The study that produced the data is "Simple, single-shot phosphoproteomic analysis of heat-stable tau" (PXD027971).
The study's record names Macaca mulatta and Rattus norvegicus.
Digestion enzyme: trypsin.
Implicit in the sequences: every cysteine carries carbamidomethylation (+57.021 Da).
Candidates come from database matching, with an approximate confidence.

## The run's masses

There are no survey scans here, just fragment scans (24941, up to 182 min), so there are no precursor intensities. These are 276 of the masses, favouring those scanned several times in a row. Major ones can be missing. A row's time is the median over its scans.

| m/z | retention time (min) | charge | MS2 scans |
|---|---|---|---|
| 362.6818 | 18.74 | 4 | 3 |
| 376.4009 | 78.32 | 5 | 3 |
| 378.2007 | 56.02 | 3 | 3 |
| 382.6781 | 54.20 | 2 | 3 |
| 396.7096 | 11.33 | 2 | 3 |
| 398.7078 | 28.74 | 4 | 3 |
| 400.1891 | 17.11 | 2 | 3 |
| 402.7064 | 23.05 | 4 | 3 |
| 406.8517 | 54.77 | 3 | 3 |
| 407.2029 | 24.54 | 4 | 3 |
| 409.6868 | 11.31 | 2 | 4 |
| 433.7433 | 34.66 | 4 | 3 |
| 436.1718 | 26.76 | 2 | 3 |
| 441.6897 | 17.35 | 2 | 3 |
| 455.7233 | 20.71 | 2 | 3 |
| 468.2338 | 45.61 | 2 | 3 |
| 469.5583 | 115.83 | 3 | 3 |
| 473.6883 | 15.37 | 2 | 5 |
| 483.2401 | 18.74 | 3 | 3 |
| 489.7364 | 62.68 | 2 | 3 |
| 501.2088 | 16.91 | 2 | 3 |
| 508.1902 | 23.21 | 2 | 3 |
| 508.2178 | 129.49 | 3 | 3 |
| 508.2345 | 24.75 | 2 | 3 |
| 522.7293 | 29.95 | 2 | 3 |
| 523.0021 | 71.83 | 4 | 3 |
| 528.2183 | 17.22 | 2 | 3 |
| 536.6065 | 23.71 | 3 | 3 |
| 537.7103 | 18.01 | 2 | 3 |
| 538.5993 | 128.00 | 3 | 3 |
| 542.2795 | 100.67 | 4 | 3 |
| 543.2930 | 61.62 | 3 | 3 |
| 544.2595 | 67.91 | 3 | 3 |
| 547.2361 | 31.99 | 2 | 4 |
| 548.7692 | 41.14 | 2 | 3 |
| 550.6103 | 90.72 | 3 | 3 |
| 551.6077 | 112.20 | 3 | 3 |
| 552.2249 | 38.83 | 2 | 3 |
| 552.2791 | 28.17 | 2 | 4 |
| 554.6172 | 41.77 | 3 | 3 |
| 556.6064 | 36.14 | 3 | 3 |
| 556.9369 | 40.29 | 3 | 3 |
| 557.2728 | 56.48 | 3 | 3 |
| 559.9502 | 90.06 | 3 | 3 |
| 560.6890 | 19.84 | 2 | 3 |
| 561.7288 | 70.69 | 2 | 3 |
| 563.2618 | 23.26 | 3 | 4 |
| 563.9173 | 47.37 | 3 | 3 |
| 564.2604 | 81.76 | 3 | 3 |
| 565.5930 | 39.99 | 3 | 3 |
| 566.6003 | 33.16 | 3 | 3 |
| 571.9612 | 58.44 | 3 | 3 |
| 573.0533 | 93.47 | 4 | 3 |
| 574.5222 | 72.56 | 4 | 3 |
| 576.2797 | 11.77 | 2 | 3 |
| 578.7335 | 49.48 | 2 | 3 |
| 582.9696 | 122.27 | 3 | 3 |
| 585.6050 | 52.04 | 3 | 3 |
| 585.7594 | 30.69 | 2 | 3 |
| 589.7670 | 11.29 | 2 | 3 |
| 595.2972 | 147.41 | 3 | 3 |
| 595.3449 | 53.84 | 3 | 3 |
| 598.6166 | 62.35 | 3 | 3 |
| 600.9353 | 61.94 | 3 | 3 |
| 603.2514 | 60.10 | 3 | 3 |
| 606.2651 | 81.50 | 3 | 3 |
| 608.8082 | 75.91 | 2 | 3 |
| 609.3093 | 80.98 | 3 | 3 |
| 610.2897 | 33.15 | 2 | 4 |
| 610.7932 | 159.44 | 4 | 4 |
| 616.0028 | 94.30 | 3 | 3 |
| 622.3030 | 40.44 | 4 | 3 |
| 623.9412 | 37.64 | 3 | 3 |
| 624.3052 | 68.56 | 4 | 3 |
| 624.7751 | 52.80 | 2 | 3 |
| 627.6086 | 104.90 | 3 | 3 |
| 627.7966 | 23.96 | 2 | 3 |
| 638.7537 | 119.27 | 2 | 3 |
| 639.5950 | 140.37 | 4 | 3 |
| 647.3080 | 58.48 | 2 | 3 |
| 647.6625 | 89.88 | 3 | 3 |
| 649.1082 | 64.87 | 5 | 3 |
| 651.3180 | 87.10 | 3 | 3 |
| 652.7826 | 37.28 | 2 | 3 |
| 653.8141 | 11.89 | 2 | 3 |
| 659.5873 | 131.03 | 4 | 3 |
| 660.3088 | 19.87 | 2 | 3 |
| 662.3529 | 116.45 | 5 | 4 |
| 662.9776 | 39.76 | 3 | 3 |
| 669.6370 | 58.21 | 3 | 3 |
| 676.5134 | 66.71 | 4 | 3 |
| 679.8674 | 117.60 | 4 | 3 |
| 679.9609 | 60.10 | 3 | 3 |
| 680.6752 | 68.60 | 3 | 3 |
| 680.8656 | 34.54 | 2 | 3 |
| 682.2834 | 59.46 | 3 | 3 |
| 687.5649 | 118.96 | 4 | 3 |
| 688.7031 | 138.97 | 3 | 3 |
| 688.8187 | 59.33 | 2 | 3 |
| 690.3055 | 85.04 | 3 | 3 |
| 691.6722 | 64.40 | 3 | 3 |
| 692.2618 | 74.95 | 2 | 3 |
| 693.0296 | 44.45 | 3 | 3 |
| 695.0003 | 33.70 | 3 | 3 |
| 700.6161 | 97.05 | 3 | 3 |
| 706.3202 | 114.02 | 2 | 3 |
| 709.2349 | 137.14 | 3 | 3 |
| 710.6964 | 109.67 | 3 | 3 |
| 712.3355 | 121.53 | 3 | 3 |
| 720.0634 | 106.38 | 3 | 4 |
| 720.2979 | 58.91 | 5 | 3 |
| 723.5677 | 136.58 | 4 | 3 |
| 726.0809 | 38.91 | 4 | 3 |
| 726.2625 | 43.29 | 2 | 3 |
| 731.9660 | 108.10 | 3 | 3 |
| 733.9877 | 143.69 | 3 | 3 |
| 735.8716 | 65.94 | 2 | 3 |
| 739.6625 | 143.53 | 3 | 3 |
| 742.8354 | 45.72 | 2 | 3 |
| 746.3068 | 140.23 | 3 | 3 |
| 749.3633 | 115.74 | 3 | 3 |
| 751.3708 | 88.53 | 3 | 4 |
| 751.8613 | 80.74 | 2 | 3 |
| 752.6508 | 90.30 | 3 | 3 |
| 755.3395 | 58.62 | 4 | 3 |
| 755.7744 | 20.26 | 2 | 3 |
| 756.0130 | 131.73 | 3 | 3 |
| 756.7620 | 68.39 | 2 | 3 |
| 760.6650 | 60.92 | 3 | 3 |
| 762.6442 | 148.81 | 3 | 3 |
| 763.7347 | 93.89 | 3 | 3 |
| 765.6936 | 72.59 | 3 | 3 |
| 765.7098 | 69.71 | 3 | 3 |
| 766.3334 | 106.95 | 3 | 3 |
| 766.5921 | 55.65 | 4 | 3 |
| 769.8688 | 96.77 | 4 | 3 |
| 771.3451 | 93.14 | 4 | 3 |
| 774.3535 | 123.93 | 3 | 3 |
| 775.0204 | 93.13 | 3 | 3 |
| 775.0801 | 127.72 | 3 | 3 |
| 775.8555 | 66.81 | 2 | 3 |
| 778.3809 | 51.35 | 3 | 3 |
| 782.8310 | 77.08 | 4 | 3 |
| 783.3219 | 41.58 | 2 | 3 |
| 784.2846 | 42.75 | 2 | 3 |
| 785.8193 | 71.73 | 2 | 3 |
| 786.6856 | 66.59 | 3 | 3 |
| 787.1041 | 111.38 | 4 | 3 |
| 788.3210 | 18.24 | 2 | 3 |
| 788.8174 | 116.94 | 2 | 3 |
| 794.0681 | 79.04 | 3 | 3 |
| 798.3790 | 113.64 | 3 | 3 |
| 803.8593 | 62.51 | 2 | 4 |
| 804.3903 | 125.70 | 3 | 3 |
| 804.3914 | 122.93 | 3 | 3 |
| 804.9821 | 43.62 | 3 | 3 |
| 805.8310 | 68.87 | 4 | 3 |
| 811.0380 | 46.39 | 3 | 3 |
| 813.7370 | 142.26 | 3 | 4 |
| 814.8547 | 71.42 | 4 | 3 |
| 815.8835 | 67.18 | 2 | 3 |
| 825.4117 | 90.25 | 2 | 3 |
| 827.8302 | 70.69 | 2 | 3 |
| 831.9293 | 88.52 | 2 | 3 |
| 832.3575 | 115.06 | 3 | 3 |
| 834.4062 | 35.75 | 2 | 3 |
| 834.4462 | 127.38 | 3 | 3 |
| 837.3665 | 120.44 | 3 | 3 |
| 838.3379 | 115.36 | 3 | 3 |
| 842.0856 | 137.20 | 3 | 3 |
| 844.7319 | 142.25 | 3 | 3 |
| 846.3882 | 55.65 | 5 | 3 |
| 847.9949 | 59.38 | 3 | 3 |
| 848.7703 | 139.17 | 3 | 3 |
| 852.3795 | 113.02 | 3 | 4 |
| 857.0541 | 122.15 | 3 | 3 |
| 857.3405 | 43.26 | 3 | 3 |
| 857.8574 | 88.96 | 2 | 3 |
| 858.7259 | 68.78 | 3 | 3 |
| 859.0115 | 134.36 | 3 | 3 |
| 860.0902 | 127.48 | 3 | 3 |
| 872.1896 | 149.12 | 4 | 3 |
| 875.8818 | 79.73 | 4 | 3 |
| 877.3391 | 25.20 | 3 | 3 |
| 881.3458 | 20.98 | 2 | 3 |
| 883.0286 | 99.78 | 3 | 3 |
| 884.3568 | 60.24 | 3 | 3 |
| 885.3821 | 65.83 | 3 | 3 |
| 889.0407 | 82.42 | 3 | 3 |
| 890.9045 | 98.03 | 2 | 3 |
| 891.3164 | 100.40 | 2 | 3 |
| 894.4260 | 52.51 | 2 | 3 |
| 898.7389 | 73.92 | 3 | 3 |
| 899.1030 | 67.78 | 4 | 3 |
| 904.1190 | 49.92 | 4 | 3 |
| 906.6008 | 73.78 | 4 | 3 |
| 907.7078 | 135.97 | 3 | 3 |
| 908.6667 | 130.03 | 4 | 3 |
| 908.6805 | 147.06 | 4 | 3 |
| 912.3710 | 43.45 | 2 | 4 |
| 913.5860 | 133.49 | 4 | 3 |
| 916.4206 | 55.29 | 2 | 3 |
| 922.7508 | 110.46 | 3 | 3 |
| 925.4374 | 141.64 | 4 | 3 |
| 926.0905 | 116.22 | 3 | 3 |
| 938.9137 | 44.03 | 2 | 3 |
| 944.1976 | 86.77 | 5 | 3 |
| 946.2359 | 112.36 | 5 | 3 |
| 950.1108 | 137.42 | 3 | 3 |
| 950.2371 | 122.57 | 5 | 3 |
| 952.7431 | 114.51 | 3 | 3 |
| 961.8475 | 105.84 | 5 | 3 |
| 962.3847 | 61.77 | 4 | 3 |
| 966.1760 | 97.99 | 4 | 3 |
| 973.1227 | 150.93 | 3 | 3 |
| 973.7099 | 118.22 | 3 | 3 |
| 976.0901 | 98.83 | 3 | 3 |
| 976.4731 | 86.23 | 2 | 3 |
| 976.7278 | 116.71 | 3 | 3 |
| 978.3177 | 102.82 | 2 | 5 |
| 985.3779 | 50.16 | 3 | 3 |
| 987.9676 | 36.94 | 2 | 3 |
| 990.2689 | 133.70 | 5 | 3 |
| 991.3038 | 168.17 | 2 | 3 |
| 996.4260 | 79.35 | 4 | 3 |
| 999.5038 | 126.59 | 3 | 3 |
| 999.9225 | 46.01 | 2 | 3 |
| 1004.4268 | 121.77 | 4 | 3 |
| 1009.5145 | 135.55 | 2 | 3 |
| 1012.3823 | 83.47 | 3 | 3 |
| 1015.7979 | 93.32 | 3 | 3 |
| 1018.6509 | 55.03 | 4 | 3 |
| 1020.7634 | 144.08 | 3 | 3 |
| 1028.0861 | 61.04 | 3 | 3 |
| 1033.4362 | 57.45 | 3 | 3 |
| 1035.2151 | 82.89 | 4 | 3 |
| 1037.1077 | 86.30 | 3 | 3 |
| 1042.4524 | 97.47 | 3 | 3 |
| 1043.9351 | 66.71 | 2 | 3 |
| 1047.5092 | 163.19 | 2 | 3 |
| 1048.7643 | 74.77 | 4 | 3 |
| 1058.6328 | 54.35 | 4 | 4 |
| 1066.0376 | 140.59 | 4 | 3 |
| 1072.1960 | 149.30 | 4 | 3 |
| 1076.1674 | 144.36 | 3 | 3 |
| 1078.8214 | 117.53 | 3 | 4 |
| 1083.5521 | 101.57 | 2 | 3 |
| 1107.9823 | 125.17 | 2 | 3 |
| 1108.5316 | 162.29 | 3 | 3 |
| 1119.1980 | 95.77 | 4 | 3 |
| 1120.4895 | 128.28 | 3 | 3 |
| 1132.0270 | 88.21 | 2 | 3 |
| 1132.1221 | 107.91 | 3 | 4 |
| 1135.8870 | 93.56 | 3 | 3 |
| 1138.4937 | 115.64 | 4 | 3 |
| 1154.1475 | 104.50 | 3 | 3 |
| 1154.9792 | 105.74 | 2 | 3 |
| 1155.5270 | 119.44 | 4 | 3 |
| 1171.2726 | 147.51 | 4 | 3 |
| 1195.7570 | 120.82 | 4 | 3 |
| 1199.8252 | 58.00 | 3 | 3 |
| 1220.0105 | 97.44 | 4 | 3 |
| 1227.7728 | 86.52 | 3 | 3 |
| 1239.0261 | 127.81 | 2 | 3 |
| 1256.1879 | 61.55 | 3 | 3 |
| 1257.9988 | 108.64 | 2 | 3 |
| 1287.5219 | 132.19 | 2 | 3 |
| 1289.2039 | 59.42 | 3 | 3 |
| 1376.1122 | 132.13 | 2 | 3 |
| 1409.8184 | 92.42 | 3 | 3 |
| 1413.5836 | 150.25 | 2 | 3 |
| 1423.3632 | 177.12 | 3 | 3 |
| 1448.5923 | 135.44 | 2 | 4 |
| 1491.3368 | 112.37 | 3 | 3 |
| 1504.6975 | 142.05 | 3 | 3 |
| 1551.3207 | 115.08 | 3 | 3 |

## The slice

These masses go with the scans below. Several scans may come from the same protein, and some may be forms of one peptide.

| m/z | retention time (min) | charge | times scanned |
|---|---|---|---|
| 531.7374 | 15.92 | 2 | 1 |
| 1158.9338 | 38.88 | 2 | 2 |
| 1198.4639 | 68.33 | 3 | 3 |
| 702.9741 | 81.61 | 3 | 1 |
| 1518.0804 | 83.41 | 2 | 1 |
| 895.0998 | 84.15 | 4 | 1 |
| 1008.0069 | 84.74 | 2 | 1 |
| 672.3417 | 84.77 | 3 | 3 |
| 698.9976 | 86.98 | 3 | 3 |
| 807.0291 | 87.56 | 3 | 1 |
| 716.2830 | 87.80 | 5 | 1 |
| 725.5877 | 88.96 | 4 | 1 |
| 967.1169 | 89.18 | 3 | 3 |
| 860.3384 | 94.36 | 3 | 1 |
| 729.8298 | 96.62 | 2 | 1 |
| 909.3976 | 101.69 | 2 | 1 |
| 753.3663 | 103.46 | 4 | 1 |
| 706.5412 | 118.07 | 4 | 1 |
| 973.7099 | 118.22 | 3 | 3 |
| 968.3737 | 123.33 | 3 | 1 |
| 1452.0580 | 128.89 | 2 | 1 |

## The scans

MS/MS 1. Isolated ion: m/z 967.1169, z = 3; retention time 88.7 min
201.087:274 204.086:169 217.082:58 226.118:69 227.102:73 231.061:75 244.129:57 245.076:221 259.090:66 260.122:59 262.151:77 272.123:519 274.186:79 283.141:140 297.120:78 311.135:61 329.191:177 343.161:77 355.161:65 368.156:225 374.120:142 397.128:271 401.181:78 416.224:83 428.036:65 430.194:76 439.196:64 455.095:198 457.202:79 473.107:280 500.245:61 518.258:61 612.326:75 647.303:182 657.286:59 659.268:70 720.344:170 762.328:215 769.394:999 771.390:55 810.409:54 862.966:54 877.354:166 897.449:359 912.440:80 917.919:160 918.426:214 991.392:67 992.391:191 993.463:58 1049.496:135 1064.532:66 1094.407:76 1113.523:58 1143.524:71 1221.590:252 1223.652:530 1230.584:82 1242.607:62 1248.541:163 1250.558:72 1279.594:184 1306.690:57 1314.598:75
Sequence: AAEAGGAEEQYGFLTT[Phospho]PTKQPGAQSPGR, probability 75% / AAEAGGAEEQYGFLT[Phospho]TPTKQPGAQSPGR, probability 5% / AAEAGGAEEQY[Phospho]GFLTTPTKQPGAQSPGR, probability 5%
Peak identities, taking the likeliest candidate: y3 = 329.191, y4 = 416.224, y8 = 769.394, y9 = 897.449, y12 = 1223.652, y12++ = 612.326, y18++ = 993.463, y23++ = 1250.558, y25++ = 1314.598, b3 = 272.123, b4 = 343.161, b6 = 457.202, b8 = 657.286, y13-H3PO4 = 1306.690, y17-H3PO4++ = 862.966, y20-NH3++ = 1113.523, b6-H2O = 439.196, a3 = 244.129, int. PGA = 226.118, int. QPG = 283.141

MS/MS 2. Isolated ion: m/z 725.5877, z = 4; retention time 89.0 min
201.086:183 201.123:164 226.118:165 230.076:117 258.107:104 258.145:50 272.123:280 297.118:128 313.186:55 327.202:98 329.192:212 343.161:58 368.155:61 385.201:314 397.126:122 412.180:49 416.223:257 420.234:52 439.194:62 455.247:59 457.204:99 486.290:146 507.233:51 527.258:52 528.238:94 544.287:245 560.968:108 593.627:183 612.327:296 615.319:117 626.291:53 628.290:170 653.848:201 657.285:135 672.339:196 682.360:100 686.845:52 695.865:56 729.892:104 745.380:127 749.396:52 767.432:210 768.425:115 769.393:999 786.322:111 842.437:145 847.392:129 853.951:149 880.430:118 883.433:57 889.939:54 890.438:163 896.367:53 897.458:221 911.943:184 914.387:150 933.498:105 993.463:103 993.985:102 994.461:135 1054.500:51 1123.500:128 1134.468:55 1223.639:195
Sequence: AAEAGGAEEQYGFLTT[Phospho]PTKQPGAQSPGR, probability 95%
Peak identities: y3 = 329.192, y4 = 416.223, y5 = 544.287, y6 = 615.319, y7 = 672.339, y8 = 769.393, y8++ = 385.201, y9 = 897.458, y12 = 1223.639, y12++ = 612.327, y16++ = 883.433, y17++ = 911.943, y18++ = 993.463, b3 = 272.123, b4 = 343.161, b6 = 457.204, b7 = 528.238, b8 = 657.285, b9 = 786.322, b10 = 914.387, b12 = 1134.468, y5-NH3 = 527.258, y9-NH3 = 880.430, y13-H3PO4++ = 653.848, b6-H2O = 439.194, b10-H2O = 896.367, int. AE = 201.086, int. QP = 226.118, int. EQ = 258.107, int. PTK = 327.202

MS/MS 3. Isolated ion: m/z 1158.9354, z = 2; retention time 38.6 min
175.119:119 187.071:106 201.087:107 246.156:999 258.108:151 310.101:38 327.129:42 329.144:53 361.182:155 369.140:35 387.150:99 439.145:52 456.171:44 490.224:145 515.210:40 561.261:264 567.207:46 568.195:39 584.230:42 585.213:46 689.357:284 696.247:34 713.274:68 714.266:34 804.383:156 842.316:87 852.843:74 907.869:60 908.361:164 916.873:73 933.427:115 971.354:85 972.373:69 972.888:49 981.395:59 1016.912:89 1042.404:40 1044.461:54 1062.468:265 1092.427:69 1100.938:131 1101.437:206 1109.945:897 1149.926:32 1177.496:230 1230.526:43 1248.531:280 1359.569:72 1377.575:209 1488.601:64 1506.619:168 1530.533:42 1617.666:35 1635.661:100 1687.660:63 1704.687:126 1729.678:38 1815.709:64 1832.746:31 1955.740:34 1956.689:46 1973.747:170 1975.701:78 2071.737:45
Sequence: GEAEQS[Phospho]EEEADEEDKAEDAR, probability 99%
Peak identities: y1 = 175.119, y2 = 246.156, y3 = 361.182, y4 = 490.224, y5 = 561.261, y6 = 689.357, y7 = 804.383, y8 = 933.427, y9 = 1062.468, y10 = 1177.496, y11 = 1248.531, y12 = 1377.575, y13 = 1506.619, y14 = 1635.661, b2 = 187.071, b3 = 258.108, b4 = 387.150, b5 = 515.210, b17 = 1956.689, y9-H2O = 1044.461, y11-H2O = 1230.526, y12-H2O = 1359.569, y13-H2O = 1488.601, y15-H3PO4 = 1704.687, y15-H3PO4++ = 852.843, y16-H3PO4 = 1832.746, y16-H3PO4++ = 916.873, y17-H3PO4++ = 981.395, y18-H3PO4++ = 1016.912, b4-H2O = 369.140, b6-H3PO4 = 584.230, b7-H3PO4 = 713.274, b8-H3PO4 = 842.316, b9-H3PO4 = 971.354, b10-H3PO4 = 1042.404, b14-H3PO4 = 1530.533, b16-H3PO4 = 1729.678, b18-H3PO4 = 1973.747, precursor-H3PO4++ = 1109.945, precursor-H2O++ = 1149.926, int. EA = 201.087, int. AEQ = 329.144

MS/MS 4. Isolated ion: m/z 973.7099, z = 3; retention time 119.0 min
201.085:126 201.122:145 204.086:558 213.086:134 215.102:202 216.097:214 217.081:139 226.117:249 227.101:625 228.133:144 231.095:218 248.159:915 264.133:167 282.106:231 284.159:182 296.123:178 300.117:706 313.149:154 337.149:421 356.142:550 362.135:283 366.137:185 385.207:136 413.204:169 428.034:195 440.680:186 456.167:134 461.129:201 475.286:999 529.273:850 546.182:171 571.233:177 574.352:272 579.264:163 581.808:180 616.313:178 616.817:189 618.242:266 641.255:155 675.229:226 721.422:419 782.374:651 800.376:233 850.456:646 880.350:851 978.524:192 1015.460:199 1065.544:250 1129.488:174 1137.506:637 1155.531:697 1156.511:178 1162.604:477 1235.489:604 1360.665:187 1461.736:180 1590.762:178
Sequence: DVM[Oxidation]S[Phospho]DETNNEETES[Phospho]PSQEFVNITK, probability 75% / DVM[Oxidation]SDET[Phospho]NNEETES[Phospho]PSQEFVNITK, probability 15%
Peak identities, taking the likeliest candidate: y2 = 248.159, y4 = 475.286, y5 = 574.352, y6 = 721.422, y7 = 850.456, y8 = 978.524, y9 = 1065.544, y10 = 1162.604, y10++ = 581.808, b2 = 215.102, b3 = 362.135, y11-H3PO4++ = 616.313, y12-H3PO4 = 1360.665, y14-H3PO4 = 1590.762, b5-H3PO4 = 546.182, b6-H3PO4 = 675.229, int. PSQ = 313.149, y11-H3PO4++ 13C = 616.817

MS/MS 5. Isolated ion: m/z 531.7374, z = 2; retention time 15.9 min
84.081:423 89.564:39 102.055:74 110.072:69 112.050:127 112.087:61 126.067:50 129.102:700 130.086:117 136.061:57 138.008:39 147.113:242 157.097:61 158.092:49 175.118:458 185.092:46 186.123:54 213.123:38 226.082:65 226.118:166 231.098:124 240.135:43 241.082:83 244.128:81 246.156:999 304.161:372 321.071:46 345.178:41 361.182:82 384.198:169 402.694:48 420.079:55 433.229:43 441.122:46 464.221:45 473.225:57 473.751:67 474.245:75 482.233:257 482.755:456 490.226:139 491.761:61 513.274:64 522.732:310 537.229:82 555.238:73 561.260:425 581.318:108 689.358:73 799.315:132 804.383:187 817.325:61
Against scan 3, this peptide measures about 1254.40 Da lighter. Recurring here: scan 3's y1, y2, y3, y4, y5, y6 and y7.
Sequence: EEDKAEDAR, probability 99%
Peak identities: y1 = 175.118, y2 = 246.156, y3 = 361.182, y4 = 490.226, y5 = 561.260, y6 = 689.358, y6++ = 345.178, y7 = 804.383, y7++ = 402.694, b7 = 817.325, y1-NH3 = 158.092, b2-H2O = 241.082, b5-H2O = 555.238, b7-H2O = 799.315, a1 = 102.055, a2 = 231.098, precursor-H2O++ = 522.732, int. DK = 244.128, immonium K-NH3 = 84.081, immonium R-NH3 = 112.087

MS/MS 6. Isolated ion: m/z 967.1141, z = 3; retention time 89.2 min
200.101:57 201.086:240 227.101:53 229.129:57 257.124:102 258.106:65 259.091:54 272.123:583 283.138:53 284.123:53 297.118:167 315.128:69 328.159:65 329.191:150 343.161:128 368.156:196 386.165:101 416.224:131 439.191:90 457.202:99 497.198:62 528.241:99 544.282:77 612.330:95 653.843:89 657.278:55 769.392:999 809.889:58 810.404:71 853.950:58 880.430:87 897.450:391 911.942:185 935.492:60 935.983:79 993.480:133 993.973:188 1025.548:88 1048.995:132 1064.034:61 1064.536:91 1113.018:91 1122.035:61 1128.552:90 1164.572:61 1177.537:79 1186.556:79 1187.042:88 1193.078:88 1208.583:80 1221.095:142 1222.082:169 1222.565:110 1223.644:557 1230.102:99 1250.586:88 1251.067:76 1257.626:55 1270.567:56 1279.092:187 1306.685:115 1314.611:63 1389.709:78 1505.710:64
Same neutral mass as scan 2, at another charge and at about the same time. The peaks in common include that scan's y4, y5, y8, y9, y12, y12++, y17++ and y18++.
Sequence: AAEAGGAEEQYGFLTT[Phospho]PTKQPGAQSPGR, probability 98%
Peak identities: y3 = 329.191, y4 = 416.224, y5 = 544.282, y8 = 769.392, y9 = 897.450, y10 = 1025.548, y12 = 1223.644, y12++ = 612.330, y14 = 1505.710, y15++ = 809.889, y17++ = 911.942, y18++ = 993.480, y20++ = 1122.035, y21++ = 1186.556, y22++ = 1222.082, y23++ = 1250.586, y24++ = 1279.092, y25++ = 1314.611, b3 = 272.123, b4 = 343.161, b6 = 457.202, b7 = 528.241, b8 = 657.278, y4-NH3++ = 200.101, y7-NH3++ = 328.159, y9-NH3 = 880.430, y13-H3PO4 = 1306.685, y13-H3PO4++ = 653.843, y19-NH3++ = 1048.995, y20-H2O++ = 1113.018, y21-H2O++ = 1177.537, y24-H3PO4++ = 1230.102, y24-NH3++ = 1270.567, b6-H2O = 439.191, int. AE = 201.086, int. GAQ = 257.124, int. EQ = 258.106, int. EE = 259.091, int. QPG = 283.138, int. EAGG = 315.128, y18++ 13C = 993.973

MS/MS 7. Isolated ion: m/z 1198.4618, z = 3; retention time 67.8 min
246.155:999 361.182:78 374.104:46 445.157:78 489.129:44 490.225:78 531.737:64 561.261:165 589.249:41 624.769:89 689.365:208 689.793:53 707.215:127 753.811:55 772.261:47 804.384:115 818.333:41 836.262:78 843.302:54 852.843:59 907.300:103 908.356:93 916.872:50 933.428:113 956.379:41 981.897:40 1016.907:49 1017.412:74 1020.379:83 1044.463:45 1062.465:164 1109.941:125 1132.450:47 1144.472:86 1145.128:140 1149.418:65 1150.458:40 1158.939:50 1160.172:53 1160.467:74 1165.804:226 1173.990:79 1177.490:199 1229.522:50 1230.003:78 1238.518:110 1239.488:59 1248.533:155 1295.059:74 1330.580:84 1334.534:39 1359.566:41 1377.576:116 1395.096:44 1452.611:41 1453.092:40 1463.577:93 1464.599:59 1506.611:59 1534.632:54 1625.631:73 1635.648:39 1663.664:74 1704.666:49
Against scan 3, the neutral mass is about 1276.51 Da heavier. The peaks in common include scan 3's y7, y8, y9, y10, y11, y12, y13 and y14. Shifted by that mass: that scan's b2 to 1463.577 (b13 here), b3 to 1534.632 (b14 here), b4 to 1663.664 (b15 here).
Sequence: AEEDM[Oxidation]DEAIEKGEAEQS[Phospho]EEEADEEDKAEDAR, probability 99%
Peak identities: y2 = 246.155, y3 = 361.182, y4 = 490.225, y5 = 561.261, y6 = 689.365, y7 = 804.384, y8 = 933.428, y9 = 1062.465, y9++ = 531.737, y10 = 1177.490, y10++ = 589.249, y11 = 1248.533, y11++ = 624.769, y12 = 1377.576, y13 = 1506.611, y13++ = 753.811, y14 = 1635.648, y14++ = 818.333, y20++ = 1158.939, b4 = 445.157, b6 = 707.215, b7 = 836.262, b8 = 907.300, b9 = 1020.379, b10 = 1149.418, b12 = 1334.534, b13 = 1463.577, b14 = 1534.632, b15 = 1663.664, y9-H2O = 1044.463, y10-NH3 = 1160.467, y12-H2O = 1359.566, y15-H3PO4 = 1704.666, y15-H3PO4++ = 852.843, y16-H3PO4++ = 916.872, y18-H3PO4++ = 1016.907, y20-H3PO4++ = 1109.941, y21-H3PO4++ = 1173.990, y22-H3PO4++ = 1238.518, y23-H3PO4++ = 1295.059, y24-H3PO4++ = 1330.580, y25-H3PO4++ = 1395.096, y26-H3PO4++ = 1452.611, b7-CH4SO = 772.261, b8-CH4SO = 843.302, b9-CH4SO = 956.379, b29-H3PO4++ = 1625.631, precursor-H3PO4+++ = 1165.804, y18-H3PO4++ 13C = 1017.412

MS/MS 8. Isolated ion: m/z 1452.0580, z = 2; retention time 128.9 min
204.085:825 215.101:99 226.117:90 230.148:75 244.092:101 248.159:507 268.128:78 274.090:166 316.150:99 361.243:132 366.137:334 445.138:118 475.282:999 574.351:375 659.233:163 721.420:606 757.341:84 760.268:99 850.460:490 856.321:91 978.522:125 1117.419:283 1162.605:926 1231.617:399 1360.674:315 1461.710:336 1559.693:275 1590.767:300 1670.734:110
Sequence: DVMS[Phospho]DETNNEETES[Phospho]PSQEFVNITK, probability 85% / DVMSDET[Phospho]NNEETES[Phospho]PSQEFVNITK, probability 15%
Peak identities, taking the likeliest candidate: y2 = 248.159, y3 = 361.243, y4 = 475.282, y5 = 574.351, y6 = 721.420, y7 = 850.460, y8 = 978.522, y10 = 1162.605, y13 = 1559.693, b2 = 215.101, y2-H2O = 230.148, y11-H3PO4 = 1231.617, y12-H3PO4 = 1360.674, y13-H3PO4 = 1461.710, y14-H3PO4 = 1590.767, y14-H2O = 1670.734, b6-H3PO4 = 659.233, b7-H3PO4 = 760.268, int. NE = 244.092

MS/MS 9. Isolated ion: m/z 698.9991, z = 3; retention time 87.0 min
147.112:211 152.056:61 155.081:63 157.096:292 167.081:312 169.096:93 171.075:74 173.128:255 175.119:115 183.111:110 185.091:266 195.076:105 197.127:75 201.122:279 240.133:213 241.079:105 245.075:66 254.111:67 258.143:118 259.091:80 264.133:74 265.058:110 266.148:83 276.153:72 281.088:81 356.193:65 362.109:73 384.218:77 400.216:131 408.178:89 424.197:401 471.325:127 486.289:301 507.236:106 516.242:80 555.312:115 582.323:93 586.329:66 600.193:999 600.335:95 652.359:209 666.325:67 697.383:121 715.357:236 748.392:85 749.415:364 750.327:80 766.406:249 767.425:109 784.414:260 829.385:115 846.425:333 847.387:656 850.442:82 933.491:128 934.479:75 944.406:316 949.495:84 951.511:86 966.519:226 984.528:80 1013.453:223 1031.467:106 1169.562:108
Sequence: LSPSKSPSLS[Phospho]PSPPS[Phospho]PLEK, probability 90% / LSPSKSPSLSPS[Phospho]PPS[Phospho]PLEK, probability 5%
Peak identities, taking the likeliest candidate: y1 = 147.112, y2 = 276.153, y4 = 486.289, y7 = 847.387, y7++ = 424.197, y9 = 1031.467, y9++ = 516.242, b2 = 201.122, b6 = 600.335, b7 = 697.383, b8 = 784.414, y2-H2O = 258.143, y5-H3PO4 = 555.312, y6-H3PO4 = 652.359, y7-H3PO4 = 749.415, y7-H2O = 829.385, y9-H3PO4 = 933.491, y9-H2O++ = 507.236, b2-H2O = 183.111, b6-H2O = 582.323, b8-H2O = 766.406, b10-H3PO4 = 966.519, a2 = 173.128, int. SP-CO = 157.096, int. SP-H2O = 167.081, int. SP = 185.091, int. S[Phospho]P = 265.058, int. LS[Phospho] = 281.088, int. PPS[Phospho] = 362.109, int. SPSK = 400.216

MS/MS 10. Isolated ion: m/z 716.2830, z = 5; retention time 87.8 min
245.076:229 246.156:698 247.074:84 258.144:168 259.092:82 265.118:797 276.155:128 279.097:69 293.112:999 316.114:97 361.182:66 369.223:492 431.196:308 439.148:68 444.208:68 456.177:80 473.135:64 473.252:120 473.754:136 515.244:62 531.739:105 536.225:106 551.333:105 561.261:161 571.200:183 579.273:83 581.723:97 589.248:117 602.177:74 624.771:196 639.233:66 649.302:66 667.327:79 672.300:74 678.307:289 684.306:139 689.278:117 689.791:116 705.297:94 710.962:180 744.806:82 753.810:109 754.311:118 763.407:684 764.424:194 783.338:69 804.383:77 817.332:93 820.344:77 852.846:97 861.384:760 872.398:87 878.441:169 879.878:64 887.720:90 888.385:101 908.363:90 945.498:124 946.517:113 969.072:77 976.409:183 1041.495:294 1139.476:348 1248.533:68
Relative to scan 7, this peptide measures about 15.98 Da lighter. Recurring here: that scan's y3, y5, y7, y9++, y10++, y11, y11++ and y13++.
Sequence: AEEDMDEAIEKGEAEQS[Phospho]EEEADEEDKAEDAR, probability 90%
Peak identities: y2 = 246.156, y3 = 361.182, y5 = 561.261, y7 = 804.383, y9++ = 531.739, y10++ = 589.248, y11 = 1248.533, y11++ = 624.771, y13++ = 753.810, y13-H2O++ = 744.806, y15-H3PO4++ = 852.846, y13++ 13C = 754.311

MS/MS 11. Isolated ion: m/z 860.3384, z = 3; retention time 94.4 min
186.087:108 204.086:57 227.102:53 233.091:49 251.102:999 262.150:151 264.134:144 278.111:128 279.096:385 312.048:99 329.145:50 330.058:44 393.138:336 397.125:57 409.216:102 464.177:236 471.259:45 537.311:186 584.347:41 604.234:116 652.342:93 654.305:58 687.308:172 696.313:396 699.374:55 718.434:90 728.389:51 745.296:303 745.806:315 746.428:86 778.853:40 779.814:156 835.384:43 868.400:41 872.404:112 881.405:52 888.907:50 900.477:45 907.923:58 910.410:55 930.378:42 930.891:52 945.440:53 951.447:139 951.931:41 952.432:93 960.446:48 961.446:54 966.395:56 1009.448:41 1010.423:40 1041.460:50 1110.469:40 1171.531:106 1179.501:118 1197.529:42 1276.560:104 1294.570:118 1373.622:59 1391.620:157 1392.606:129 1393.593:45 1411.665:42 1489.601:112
Sequence: DYNASASTIS[Phospho]PPSS[Phospho]MEEDKFSR, probability 75% / DYNASASTIS[Phospho]PPS[Phospho]SMEEDKFSR, probability 20%
Peak identities, taking the likeliest candidate: y2 = 262.150, y3 = 409.216, y4 = 537.311, y5 = 652.342, y8 = 1041.460, y12 = 1489.601, y12++ = 745.296, b2 = 279.096, b3 = 393.138, b4 = 464.177, y11-H3PO4 = 1294.570, y12-H3PO4 = 1391.620, y12-H3PO4++ = 696.313, y13-H3PO4++ = 779.814, b6-H2O = 604.234, a2 = 251.102, int. NA = 186.087, int. YN = 278.111

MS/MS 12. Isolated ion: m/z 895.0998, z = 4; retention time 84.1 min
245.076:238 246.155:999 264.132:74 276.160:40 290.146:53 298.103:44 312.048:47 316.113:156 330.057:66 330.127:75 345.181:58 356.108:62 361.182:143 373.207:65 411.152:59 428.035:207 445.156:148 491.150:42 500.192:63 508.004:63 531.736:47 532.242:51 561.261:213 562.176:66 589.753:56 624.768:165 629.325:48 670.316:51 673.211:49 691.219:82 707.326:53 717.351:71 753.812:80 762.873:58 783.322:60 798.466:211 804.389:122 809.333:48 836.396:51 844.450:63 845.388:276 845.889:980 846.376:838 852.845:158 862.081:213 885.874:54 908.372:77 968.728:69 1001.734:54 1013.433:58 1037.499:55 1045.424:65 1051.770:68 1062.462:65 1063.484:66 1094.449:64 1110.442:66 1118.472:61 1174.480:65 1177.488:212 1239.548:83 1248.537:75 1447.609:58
The same neutral mass as scan 10, in a different charge state, but 4 min earlier. The peaks in common include scan 10's y2, y3, y5, y7, y9++, y11, y11++ and y13++.
Sequence: AEEDMDEAIEKGEAEQS[Phospho]EEEADEEDKAEDAR, probability 90%
Peak identities: y2 = 246.155, y3 = 361.182, y5 = 561.261, y6++ = 345.181, y7 = 804.389, y9 = 1062.462, y9++ = 531.736, y10 = 1177.488, y11 = 1248.537, y11++ = 624.768, y13++ = 753.812, b3 = 330.127, b4 = 445.156, b6 = 691.219, y9-NH3 = 1045.424, y14-H2O++ = 809.333, y15-H3PO4++ = 852.845, b6-H2O = 673.211, int. DEA-H2O = 298.103, int. DEA = 316.113, y9++ 13C = 532.242

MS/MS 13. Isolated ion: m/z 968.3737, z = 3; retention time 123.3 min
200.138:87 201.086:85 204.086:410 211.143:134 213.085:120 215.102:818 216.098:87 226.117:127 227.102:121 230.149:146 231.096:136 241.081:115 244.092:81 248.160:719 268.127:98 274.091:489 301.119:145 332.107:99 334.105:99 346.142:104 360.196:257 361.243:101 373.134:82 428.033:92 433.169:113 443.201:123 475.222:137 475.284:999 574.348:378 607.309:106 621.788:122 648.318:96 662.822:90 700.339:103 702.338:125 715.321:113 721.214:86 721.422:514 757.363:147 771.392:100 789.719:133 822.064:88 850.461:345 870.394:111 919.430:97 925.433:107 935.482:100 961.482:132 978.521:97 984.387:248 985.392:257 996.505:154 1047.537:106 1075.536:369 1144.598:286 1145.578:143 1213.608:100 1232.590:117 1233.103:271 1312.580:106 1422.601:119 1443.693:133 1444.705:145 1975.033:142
The same neutral mass as scan 8, in a different charge state, but 6 min earlier. A modification may sit on another residue here, which would move the fragments between the two sites. The peaks in common include that scan's b2, y2, y3, y4, y5, y6, y7 and y8.
Sequence: DVMSDETNNEETES[Phospho]PS[Phospho]QEFVNITK, probability 55% / DVMSDET[Phospho]NNEETESPS[Phospho]QEFVNITK, probability 15% / DVMSDETNNEET[Phospho]ESPS[Phospho]QEFVNITK, probability 10% / DVMS[Phospho]DETNNEETESPS[Phospho]QEFVNITK, probability 5% / anything else, probability 15%
Peak identities, taking the likeliest candidate: y2 = 248.160, y3 = 361.243, y4 = 475.284, y5 = 574.348, y6 = 721.422, y7 = 850.461, y8 = 978.521, y10++ = 621.788, b2 = 215.102, b3 = 346.142, b4 = 433.169, y2-H2O = 230.149, y9-H3PO4 = 1047.537, y10-H3PO4 = 1144.598, int. ET-H2O = 213.085, int. TN = 216.098, int. ET = 231.096, int. NE = 244.092, int. SDE = 332.107, int. MSD = 334.105, int. NEE = 373.134

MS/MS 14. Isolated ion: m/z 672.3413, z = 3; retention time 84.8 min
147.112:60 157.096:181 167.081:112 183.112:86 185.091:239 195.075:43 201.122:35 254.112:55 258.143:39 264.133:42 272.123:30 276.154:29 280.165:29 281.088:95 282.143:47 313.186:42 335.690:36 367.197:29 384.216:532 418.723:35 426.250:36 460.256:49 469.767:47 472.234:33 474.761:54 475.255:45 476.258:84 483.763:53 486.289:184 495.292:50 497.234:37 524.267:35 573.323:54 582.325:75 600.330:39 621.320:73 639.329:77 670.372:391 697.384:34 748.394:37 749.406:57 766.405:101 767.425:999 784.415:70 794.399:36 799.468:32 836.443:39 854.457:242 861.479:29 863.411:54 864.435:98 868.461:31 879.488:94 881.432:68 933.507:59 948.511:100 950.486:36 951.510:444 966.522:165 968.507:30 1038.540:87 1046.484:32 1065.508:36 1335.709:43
Relative to scan 9, the neutral mass is about 79.97 Da lighter. Shared peaks include that scan's y1, y2 and y4. Shifted by that mass, divided by the ion's charge: scan 9's y7 to 767.425, y7++ to 384.216, y9 to 951.510, y9++ to 476.258.
Sequence: LS[Phospho]PSKSPSLSPSPPSPLEK, probability 70% / LSPSKSPS[Phospho]LSPSPPSPLEK, probability 20%
Peak identities, taking the likeliest candidate: y1 = 147.112, y2 = 276.154, y4 = 486.289, y5 = 573.323, y6 = 670.372, y6++ = 335.690, y7 = 767.425, y7++ = 384.216, y8 = 854.457, y9 = 951.510, y9++ = 476.258, y10 = 1038.540, y13 = 1335.709, b2 = 281.088, y2-H2O = 258.143, y8-H2O = 836.443, y8-H2O++ = 418.723, y9-H2O = 933.507, b2-H3PO4 = 183.112, b3-H3PO4 = 280.165, b4-H3PO4 = 367.197, b5-H3PO4 = 495.292, b6-H3PO4 = 582.325, b8-H3PO4 = 766.405, b9-H3PO4 = 879.488, b10-H3PO4 = 966.522, b10-H2O = 1046.484, b10-H3PO4++ = 483.763, int. PS-CO = 157.096, int. PS-H2O = 167.081, int. PS = 185.091, int. SL = 201.122, int. SPS-H2O = 254.112, int. PSP-H2O = 264.133, int. SPS = 272.123, int. PSP = 282.143, int. PSK = 313.186, int. PSPLE = 524.267, int. PPSPLE = 621.320

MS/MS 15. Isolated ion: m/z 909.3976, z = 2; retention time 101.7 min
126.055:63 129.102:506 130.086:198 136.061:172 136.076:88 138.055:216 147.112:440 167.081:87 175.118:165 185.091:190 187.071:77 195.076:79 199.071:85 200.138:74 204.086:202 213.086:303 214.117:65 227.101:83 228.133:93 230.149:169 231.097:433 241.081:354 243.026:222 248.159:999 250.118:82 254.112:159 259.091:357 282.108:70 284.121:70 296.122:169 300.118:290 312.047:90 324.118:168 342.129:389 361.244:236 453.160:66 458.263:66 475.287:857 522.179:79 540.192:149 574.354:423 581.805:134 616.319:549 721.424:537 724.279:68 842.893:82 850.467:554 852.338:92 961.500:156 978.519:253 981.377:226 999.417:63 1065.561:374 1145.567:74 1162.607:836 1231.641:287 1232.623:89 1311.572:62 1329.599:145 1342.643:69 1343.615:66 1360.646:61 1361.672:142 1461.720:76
Relative to scan 8, the neutral mass is about 1085.32 Da lighter. Recurring here: that scan's y2, y3, y4, y5, y6, y7, y8 and y10.
Sequence: EETES[Phospho]PSQEFVNITK, probability 99%
Peak identities: y1 = 147.112, y2 = 248.159, y3 = 361.244, y4 = 475.287, y5 = 574.354, y6 = 721.424, y7 = 850.467, y8 = 978.519, y9 = 1065.561, y10 = 1162.607, y10++ = 581.805, y11 = 1329.599, b2 = 259.091, y1-H2O = 129.102, y1-NH3 = 130.086, y2-H2O = 230.149, y4-NH3 = 458.263, y8-NH3 = 961.500, y10-NH3 = 1145.567, y11-H3PO4 = 1231.641, y11-H3PO4++ = 616.319, y13-H3PO4 = 1461.720, b2-H2O = 241.081, b3-H2O = 342.129, a2 = 231.097, int. PS-H2O = 167.081, int. PS = 185.091, int. NI-CO = 200.138, int. VN = 214.117, int. NI = 228.133

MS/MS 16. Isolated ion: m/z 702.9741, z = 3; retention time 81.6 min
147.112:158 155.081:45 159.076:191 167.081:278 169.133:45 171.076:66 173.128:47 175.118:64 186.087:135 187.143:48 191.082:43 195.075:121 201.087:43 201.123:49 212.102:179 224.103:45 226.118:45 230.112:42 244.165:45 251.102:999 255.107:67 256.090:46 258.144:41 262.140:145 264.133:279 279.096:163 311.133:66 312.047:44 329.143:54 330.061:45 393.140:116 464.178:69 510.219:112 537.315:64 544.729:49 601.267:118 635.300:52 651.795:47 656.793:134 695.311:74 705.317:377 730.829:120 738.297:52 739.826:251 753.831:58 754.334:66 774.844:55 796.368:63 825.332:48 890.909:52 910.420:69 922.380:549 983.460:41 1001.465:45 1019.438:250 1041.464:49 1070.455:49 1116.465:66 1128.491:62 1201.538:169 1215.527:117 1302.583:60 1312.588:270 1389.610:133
Sequence: ASASTIS[Phospho]PPSSMEEDKFSR, probability 99%
Peak identities: y1 = 175.118, y4 = 537.315, y7 = 910.420, y8 = 1041.464, y9 = 1128.491, y10 = 1215.527, y11 = 1312.588, y11++ = 656.793, y12++ = 705.317, b2 = 159.076, b3 = 230.112, y13-H3PO4++ = 739.826, y14-H3PO4++ = 796.368, b3-H2O = 212.102

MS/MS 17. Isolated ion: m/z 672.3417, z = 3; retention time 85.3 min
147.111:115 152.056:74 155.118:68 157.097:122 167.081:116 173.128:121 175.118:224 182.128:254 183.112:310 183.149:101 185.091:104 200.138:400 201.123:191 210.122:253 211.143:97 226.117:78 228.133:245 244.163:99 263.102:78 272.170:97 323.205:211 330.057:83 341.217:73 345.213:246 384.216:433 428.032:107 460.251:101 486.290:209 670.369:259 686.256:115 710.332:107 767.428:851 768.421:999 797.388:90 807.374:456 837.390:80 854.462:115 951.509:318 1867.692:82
Sequence: LSPSKSPSLS[Phospho]PSPPSPLEK, probability 40% / LSPSKS[Phospho]PSLSPSPPSPLEK, probability 30% / LSPSKSPS[Phospho]LSPSPPSPLEK, probability 15% / anything else, probability 15%
Peak identities, taking the likeliest candidate: y1 = 147.111, y4 = 486.290, y6 = 670.369, y7 = 767.428, y7++ = 384.216, y8 = 854.462, y9 = 951.509, b2 = 201.123, b2-H2O = 183.112, a2 = 173.128

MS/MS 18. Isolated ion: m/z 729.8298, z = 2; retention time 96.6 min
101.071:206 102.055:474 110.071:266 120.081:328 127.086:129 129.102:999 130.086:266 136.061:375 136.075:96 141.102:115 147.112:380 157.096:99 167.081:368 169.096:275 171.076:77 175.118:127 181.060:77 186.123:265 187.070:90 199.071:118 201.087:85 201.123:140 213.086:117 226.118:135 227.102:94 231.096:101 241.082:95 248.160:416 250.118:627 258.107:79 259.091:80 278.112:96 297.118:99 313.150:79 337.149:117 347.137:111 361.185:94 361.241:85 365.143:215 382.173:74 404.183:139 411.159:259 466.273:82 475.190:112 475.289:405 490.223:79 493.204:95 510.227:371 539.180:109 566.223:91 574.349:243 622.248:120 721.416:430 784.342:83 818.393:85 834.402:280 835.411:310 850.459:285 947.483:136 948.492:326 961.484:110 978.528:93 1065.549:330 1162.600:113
Compared with scan 15, the neutral mass is about 359.14 Da lighter. Recurring here: that scan's y3, y4, y5, y6, y7, y8, y9 and y10.
Sequence: ES[Phospho]PSQEFVNITK, probability 99%
Peak identities: y1 = 147.112, y2 = 248.160, y3 = 361.241, y4 = 475.289, y5 = 574.349, y6 = 721.416, y7 = 850.459, y8 = 978.528, y9 = 1065.549, y10 = 1162.600, y1-H2O = 129.102, y1-NH3 = 130.086, y8-NH3 = 961.484, b2-H3PO4 = 199.071, a1 = 102.055, int. PSQ = 313.150, int. FVN = 361.185, int. EFVN = 490.223, immonium Q = 101.071, immonium F = 120.081

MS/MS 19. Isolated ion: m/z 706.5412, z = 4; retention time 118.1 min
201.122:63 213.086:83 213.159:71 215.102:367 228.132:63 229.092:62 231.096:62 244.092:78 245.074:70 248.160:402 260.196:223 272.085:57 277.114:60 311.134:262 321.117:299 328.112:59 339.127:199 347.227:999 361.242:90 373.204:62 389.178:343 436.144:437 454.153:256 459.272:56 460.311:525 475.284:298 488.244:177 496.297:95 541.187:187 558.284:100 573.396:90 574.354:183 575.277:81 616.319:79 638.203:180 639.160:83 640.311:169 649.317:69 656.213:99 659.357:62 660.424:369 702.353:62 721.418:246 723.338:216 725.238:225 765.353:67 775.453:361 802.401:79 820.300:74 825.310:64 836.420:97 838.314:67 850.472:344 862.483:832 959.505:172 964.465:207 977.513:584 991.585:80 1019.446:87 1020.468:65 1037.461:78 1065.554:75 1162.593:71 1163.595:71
Against scan 8, this peptide measures about 79.97 Da lighter. The peaks in common include that scan's b2, y2, y3, y4, y5, y6, y7 and y10.
Sequence: DVMSDETNNEETES[Phospho]PSQEFVNITK, probability 75% / DVMS[Phospho]DETNNEETESPSQEFVNITK, probability 5% / anything else, probability 20%
Peak identities, taking the likeliest candidate: y2 = 248.160, y3 = 361.242, y4 = 475.284, y5 = 574.354, y6 = 721.418, y7 = 850.472, y9 = 1065.554, y10 = 1162.593, b2 = 215.102, y11-H3PO4++ = 616.319, y10 13C = 1163.595

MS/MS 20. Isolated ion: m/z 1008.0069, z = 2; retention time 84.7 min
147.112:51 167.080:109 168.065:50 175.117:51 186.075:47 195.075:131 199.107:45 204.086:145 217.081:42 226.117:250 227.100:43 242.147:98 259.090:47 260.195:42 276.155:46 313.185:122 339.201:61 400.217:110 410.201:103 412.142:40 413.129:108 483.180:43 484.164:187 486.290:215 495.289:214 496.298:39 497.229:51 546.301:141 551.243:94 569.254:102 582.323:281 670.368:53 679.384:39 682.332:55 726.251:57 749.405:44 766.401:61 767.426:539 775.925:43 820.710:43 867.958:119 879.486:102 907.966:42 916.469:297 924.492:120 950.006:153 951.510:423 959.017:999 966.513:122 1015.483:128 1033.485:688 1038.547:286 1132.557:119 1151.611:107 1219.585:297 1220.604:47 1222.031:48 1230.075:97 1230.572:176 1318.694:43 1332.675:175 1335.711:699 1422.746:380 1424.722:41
Compared with scan 9, the neutral mass is about 79.98 Da lighter. Shared peaks include scan 9's y1, y2 and y4. Moved by the same mass: that scan's y7 to 767.426, y9 to 951.510.
Sequence: LS[Phospho]PSKSPSLSPSPPSPLEK, probability 95%
Peak identities: y1 = 147.112, y2 = 276.155, y4 = 486.290, y6 = 670.368, y7 = 767.426, y9 = 951.510, y10 = 1038.547, y11 = 1151.611, y13 = 1335.711, y14 = 1422.746, y15++ = 775.925, y17++ = 867.958, y7-H2O = 749.405, y13-NH3 = 1318.694, b5-H3PO4 = 495.289, b6-H3PO4 = 582.323, b7-H3PO4 = 679.384, b8-H3PO4 = 766.401, b9-H3PO4 = 879.486, b10-H3PO4 = 966.513, b12-H2O = 1230.572, precursor-H3PO4++ = 959.017, int. PSK = 313.185, int. PSKS = 400.217

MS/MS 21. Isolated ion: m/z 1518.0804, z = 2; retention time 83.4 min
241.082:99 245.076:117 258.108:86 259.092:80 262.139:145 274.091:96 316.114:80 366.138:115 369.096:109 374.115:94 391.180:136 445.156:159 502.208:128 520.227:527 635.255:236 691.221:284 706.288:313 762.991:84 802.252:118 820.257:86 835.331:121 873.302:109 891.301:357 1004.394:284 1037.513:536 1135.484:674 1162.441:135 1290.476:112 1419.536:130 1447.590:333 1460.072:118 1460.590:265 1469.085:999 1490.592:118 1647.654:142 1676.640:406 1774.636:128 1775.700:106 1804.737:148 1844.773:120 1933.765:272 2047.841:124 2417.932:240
Relative to scan 12, the neutral mass is about 542.22 Da lighter. The peaks in common include that scan's b4 and b6. Moved by the same mass: scan 12's y9 to 520.227 (y4 here), y10 to 635.255 (y5 here).
Sequence: AEEDMDEAIEKGEAEQS[Phospho]EEEADEEDK, probability 90%
Peak identities: y2 = 262.139, y3 = 391.180, y4 = 520.227, y5 = 635.255, y6 = 706.288, y7 = 835.331, y15 = 1774.636, b4 = 445.156, b6 = 691.221, b7 = 820.257, b8 = 891.301, b9 = 1004.394, b13 = 1447.590, b15 = 1647.654, b16 = 1775.700, y4-H2O = 502.208, y10-H3PO4 = 1162.441, y11-H3PO4 = 1290.476, y12-H3PO4 = 1419.536, y13-H3PO4 = 1490.592, y15-H3PO4 = 1676.640, y16-H3PO4 = 1804.737, y17-H3PO4 = 1933.765, b7-H2O = 802.252, b8-H2O = 873.302, b17-H3PO4 = 1844.773, b22-H3PO4 = 2417.932, precursor-H3PO4++ = 1469.085, int. EE-H2O = 241.082, int. ED = 245.076, int. EQ = 258.108, int. EE = 259.092, int. DEA = 316.114

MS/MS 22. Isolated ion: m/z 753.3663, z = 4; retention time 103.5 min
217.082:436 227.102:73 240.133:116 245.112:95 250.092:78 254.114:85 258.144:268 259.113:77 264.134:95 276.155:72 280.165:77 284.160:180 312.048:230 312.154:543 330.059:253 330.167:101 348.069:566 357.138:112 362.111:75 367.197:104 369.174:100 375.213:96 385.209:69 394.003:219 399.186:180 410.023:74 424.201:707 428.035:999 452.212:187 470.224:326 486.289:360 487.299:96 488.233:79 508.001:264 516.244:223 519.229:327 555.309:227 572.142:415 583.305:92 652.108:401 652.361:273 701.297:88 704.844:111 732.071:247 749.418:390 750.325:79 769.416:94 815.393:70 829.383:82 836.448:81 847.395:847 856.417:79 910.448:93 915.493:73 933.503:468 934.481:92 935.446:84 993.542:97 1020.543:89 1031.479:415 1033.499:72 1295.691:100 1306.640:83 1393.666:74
Sequence: DTISAVSGGKLS[Phospho]PSKSPSLSPSPPS[Phospho]PLEK, probability 40% / DTISAVSGGKLSPSKS[Phospho]PSLSPSPPS[Phospho]PLEK, probability 15% / DTISAVS[Phospho]GGKLSPSKSPSLSPSPPS[Phospho]PLEK, probability 15% / DTISAVSGGKLSPSKSPSLS[Phospho]PSPPS[Phospho]PLEK, probability 10% / anything else, probability 20%
Peak identities, taking the likeliest candidate: y2 = 276.155, y4 = 486.289, y7 = 847.395, y7++ = 424.201, y9 = 1031.479, y9++ = 516.244, b2 = 217.082, b3 = 330.167, b5 = 488.233, y2-H2O = 258.144, y5-H3PO4 = 555.309, y6-H3PO4 = 652.361, y7-H3PO4 = 749.418, y7-H2O = 829.383, y7-H3PO4++ = 375.213, y8-H3PO4 = 836.448, y9-H3PO4 = 933.503, y10-H3PO4 = 1020.543, b3-H2O = 312.154, b4-H2O = 399.186, b5-H2O = 470.224, int. PPS[Phospho] = 362.111, int. SPSP = 369.174, int. SPSL = 385.209

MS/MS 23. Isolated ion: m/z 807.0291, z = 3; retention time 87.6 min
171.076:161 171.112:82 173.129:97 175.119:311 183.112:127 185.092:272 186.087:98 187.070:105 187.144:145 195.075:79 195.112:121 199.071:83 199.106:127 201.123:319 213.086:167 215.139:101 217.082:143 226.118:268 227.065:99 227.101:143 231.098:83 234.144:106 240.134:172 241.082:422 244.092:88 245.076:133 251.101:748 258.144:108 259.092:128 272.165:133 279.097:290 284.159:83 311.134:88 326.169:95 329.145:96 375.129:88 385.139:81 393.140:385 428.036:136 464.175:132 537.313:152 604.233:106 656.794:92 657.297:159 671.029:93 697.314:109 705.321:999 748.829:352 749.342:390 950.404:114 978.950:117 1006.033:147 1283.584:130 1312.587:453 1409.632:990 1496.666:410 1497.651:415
Against scan 16, this peptide measures about 312.16 Da heavier. Shared peaks include that scan's y1, y4, y11, y11++ and y12++.
Sequence: DYNASASTISPPSSMEEDKFSR, probability 90%
Peak identities: y1 = 175.119, y4 = 537.313, y11 = 1312.587, y11++ = 656.794, y12 = 1409.632, y12++ = 705.321, y13 = 1496.666, y13++ = 748.829, b2 = 279.097, b3 = 393.140, b4 = 464.175, b3-H2O = 375.129, b6-H2O = 604.233, a2 = 251.101, int. IS-CO = 173.129, int. IS-H2O = 183.112, int. SP = 185.092, int. NA = 186.087, int. TI-CO = 187.144, int. PP = 195.112, int. IS = 201.123, int. TI = 215.139, int. ED-CO = 217.082, int. ED-H2O = 227.065, int. EE-CO = 231.098, int. EE-H2O = 241.082, int. ED = 245.076, int. EE = 259.092

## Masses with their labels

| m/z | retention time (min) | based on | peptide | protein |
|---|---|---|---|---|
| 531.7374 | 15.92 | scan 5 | EEDKAEDAR | Microtubule-associated protein 1B (G7MU92) |
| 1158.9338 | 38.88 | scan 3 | GEAEQS[Phospho]EEEADEEDKAEDAR | Microtubule-associated protein 1B (G7MU92) |
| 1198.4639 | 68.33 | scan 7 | AEEDM[Oxidation]DEAIEKGEAEQS[Phospho]EEEADEEDKAEDAR | Microtubule-associated protein 1B (G7MU92) |
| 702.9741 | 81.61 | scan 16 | ASASTIS[Phospho]PPSSMEEDKFSR | Microtubule-associated protein 1B (G7MU92) |
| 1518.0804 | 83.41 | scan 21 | AEEDMDEAIEKGEAEQS[Phospho]EEEADEEDK | Microtubule-associated protein 1B (G7MU92) |
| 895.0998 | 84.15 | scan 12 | AEEDMDEAIEKGEAEQS[Phospho]EEEADEEDKAEDAR | Microtubule-associated protein 1B (G7MU92) |
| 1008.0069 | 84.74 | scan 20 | LS[Phospho]PSKSPSLSPSPPSPLEK | Microtubule-associated protein 1B (G7MU92) |
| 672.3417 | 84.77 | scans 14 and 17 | LS[Phospho]PSKSPSLSPSPPSPLEK (site uncertain) | Microtubule-associated protein 1B (G7MU92) |
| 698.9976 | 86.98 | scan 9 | LSPSKSPSLS[Phospho]PSPPS[Phospho]PLEK (site uncertain) | Microtubule-associated protein 1B (G7MU92) |
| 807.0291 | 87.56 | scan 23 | DYNASASTISPPSSMEEDKFSR | Microtubule-associated protein 1B (G7MU92) |
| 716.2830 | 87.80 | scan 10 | AEEDMDEAIEKGEAEQS[Phospho]EEEADEEDKAEDAR | Microtubule-associated protein 1B (G7MU92) |
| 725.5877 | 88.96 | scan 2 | AAEAGGAEEQYGFLTT[Phospho]PTKQPGAQSPGR | Microtubule-associated protein 1B (G7MU92) |
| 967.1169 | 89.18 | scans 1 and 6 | AAEAGGAEEQYGFLTT[Phospho]PTKQPGAQSPGR | Microtubule-associated protein 1B (G7MU92) |
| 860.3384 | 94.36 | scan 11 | DYNASASTIS[Phospho]PPSS[Phospho]MEEDKFSR (site uncertain) | Microtubule-associated protein 1B (G7MU92) |
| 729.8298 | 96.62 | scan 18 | ES[Phospho]PSQEFVNITK | Microtubule-associated protein 1B (G7MU92) |
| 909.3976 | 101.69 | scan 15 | EETES[Phospho]PSQEFVNITK | Microtubule-associated protein 1B (G7MU92) |
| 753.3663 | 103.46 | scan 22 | DTISAVSGGKLS[Phospho]PSKSPSLSPSPPS[Phospho]PLEK (only a guess) | Microtubule-associated protein 1B (G7MU92), if the peptide is right |
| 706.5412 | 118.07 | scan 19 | DVMSDETNNEETES[Phospho]PSQEFVNITK (uncertain) | Microtubule-associated protein 1B (G7MU92), if the peptide is right |
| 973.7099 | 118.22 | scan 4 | DVM[Oxidation]S[Phospho]DETNNEETES[Phospho]PSQEFVNITK (site uncertain) | Microtubule-associated protein 1B (G7MU92) |
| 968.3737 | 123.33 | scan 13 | DVMSDETNNEETES[Phospho]PS[Phospho]QEFVNITK (site uncertain) | Microtubule-associated protein 1B (G7MU92) |
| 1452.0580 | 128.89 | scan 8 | DVMS[Phospho]DETNNEETES[Phospho]PSQEFVNITK (site uncertain) | Microtubule-associated protein 1B (G7MU92) |

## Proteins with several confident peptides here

- Scans 1, 2, 3, 4, 5, 6, 7, 8, 9, 10, 11, 12, 13, 14, 15, 16, 18, 20, 21 and 23: 11 peptides of Microtubule-associated protein 1B (EGK_16567, G7MU92). These scans cover residues 1000-1030, 1052-1079, 1141-1164, 1199-1220 and 1251-1269 of its 2468 residues. Scans 17, 19 and 22 may belong here too.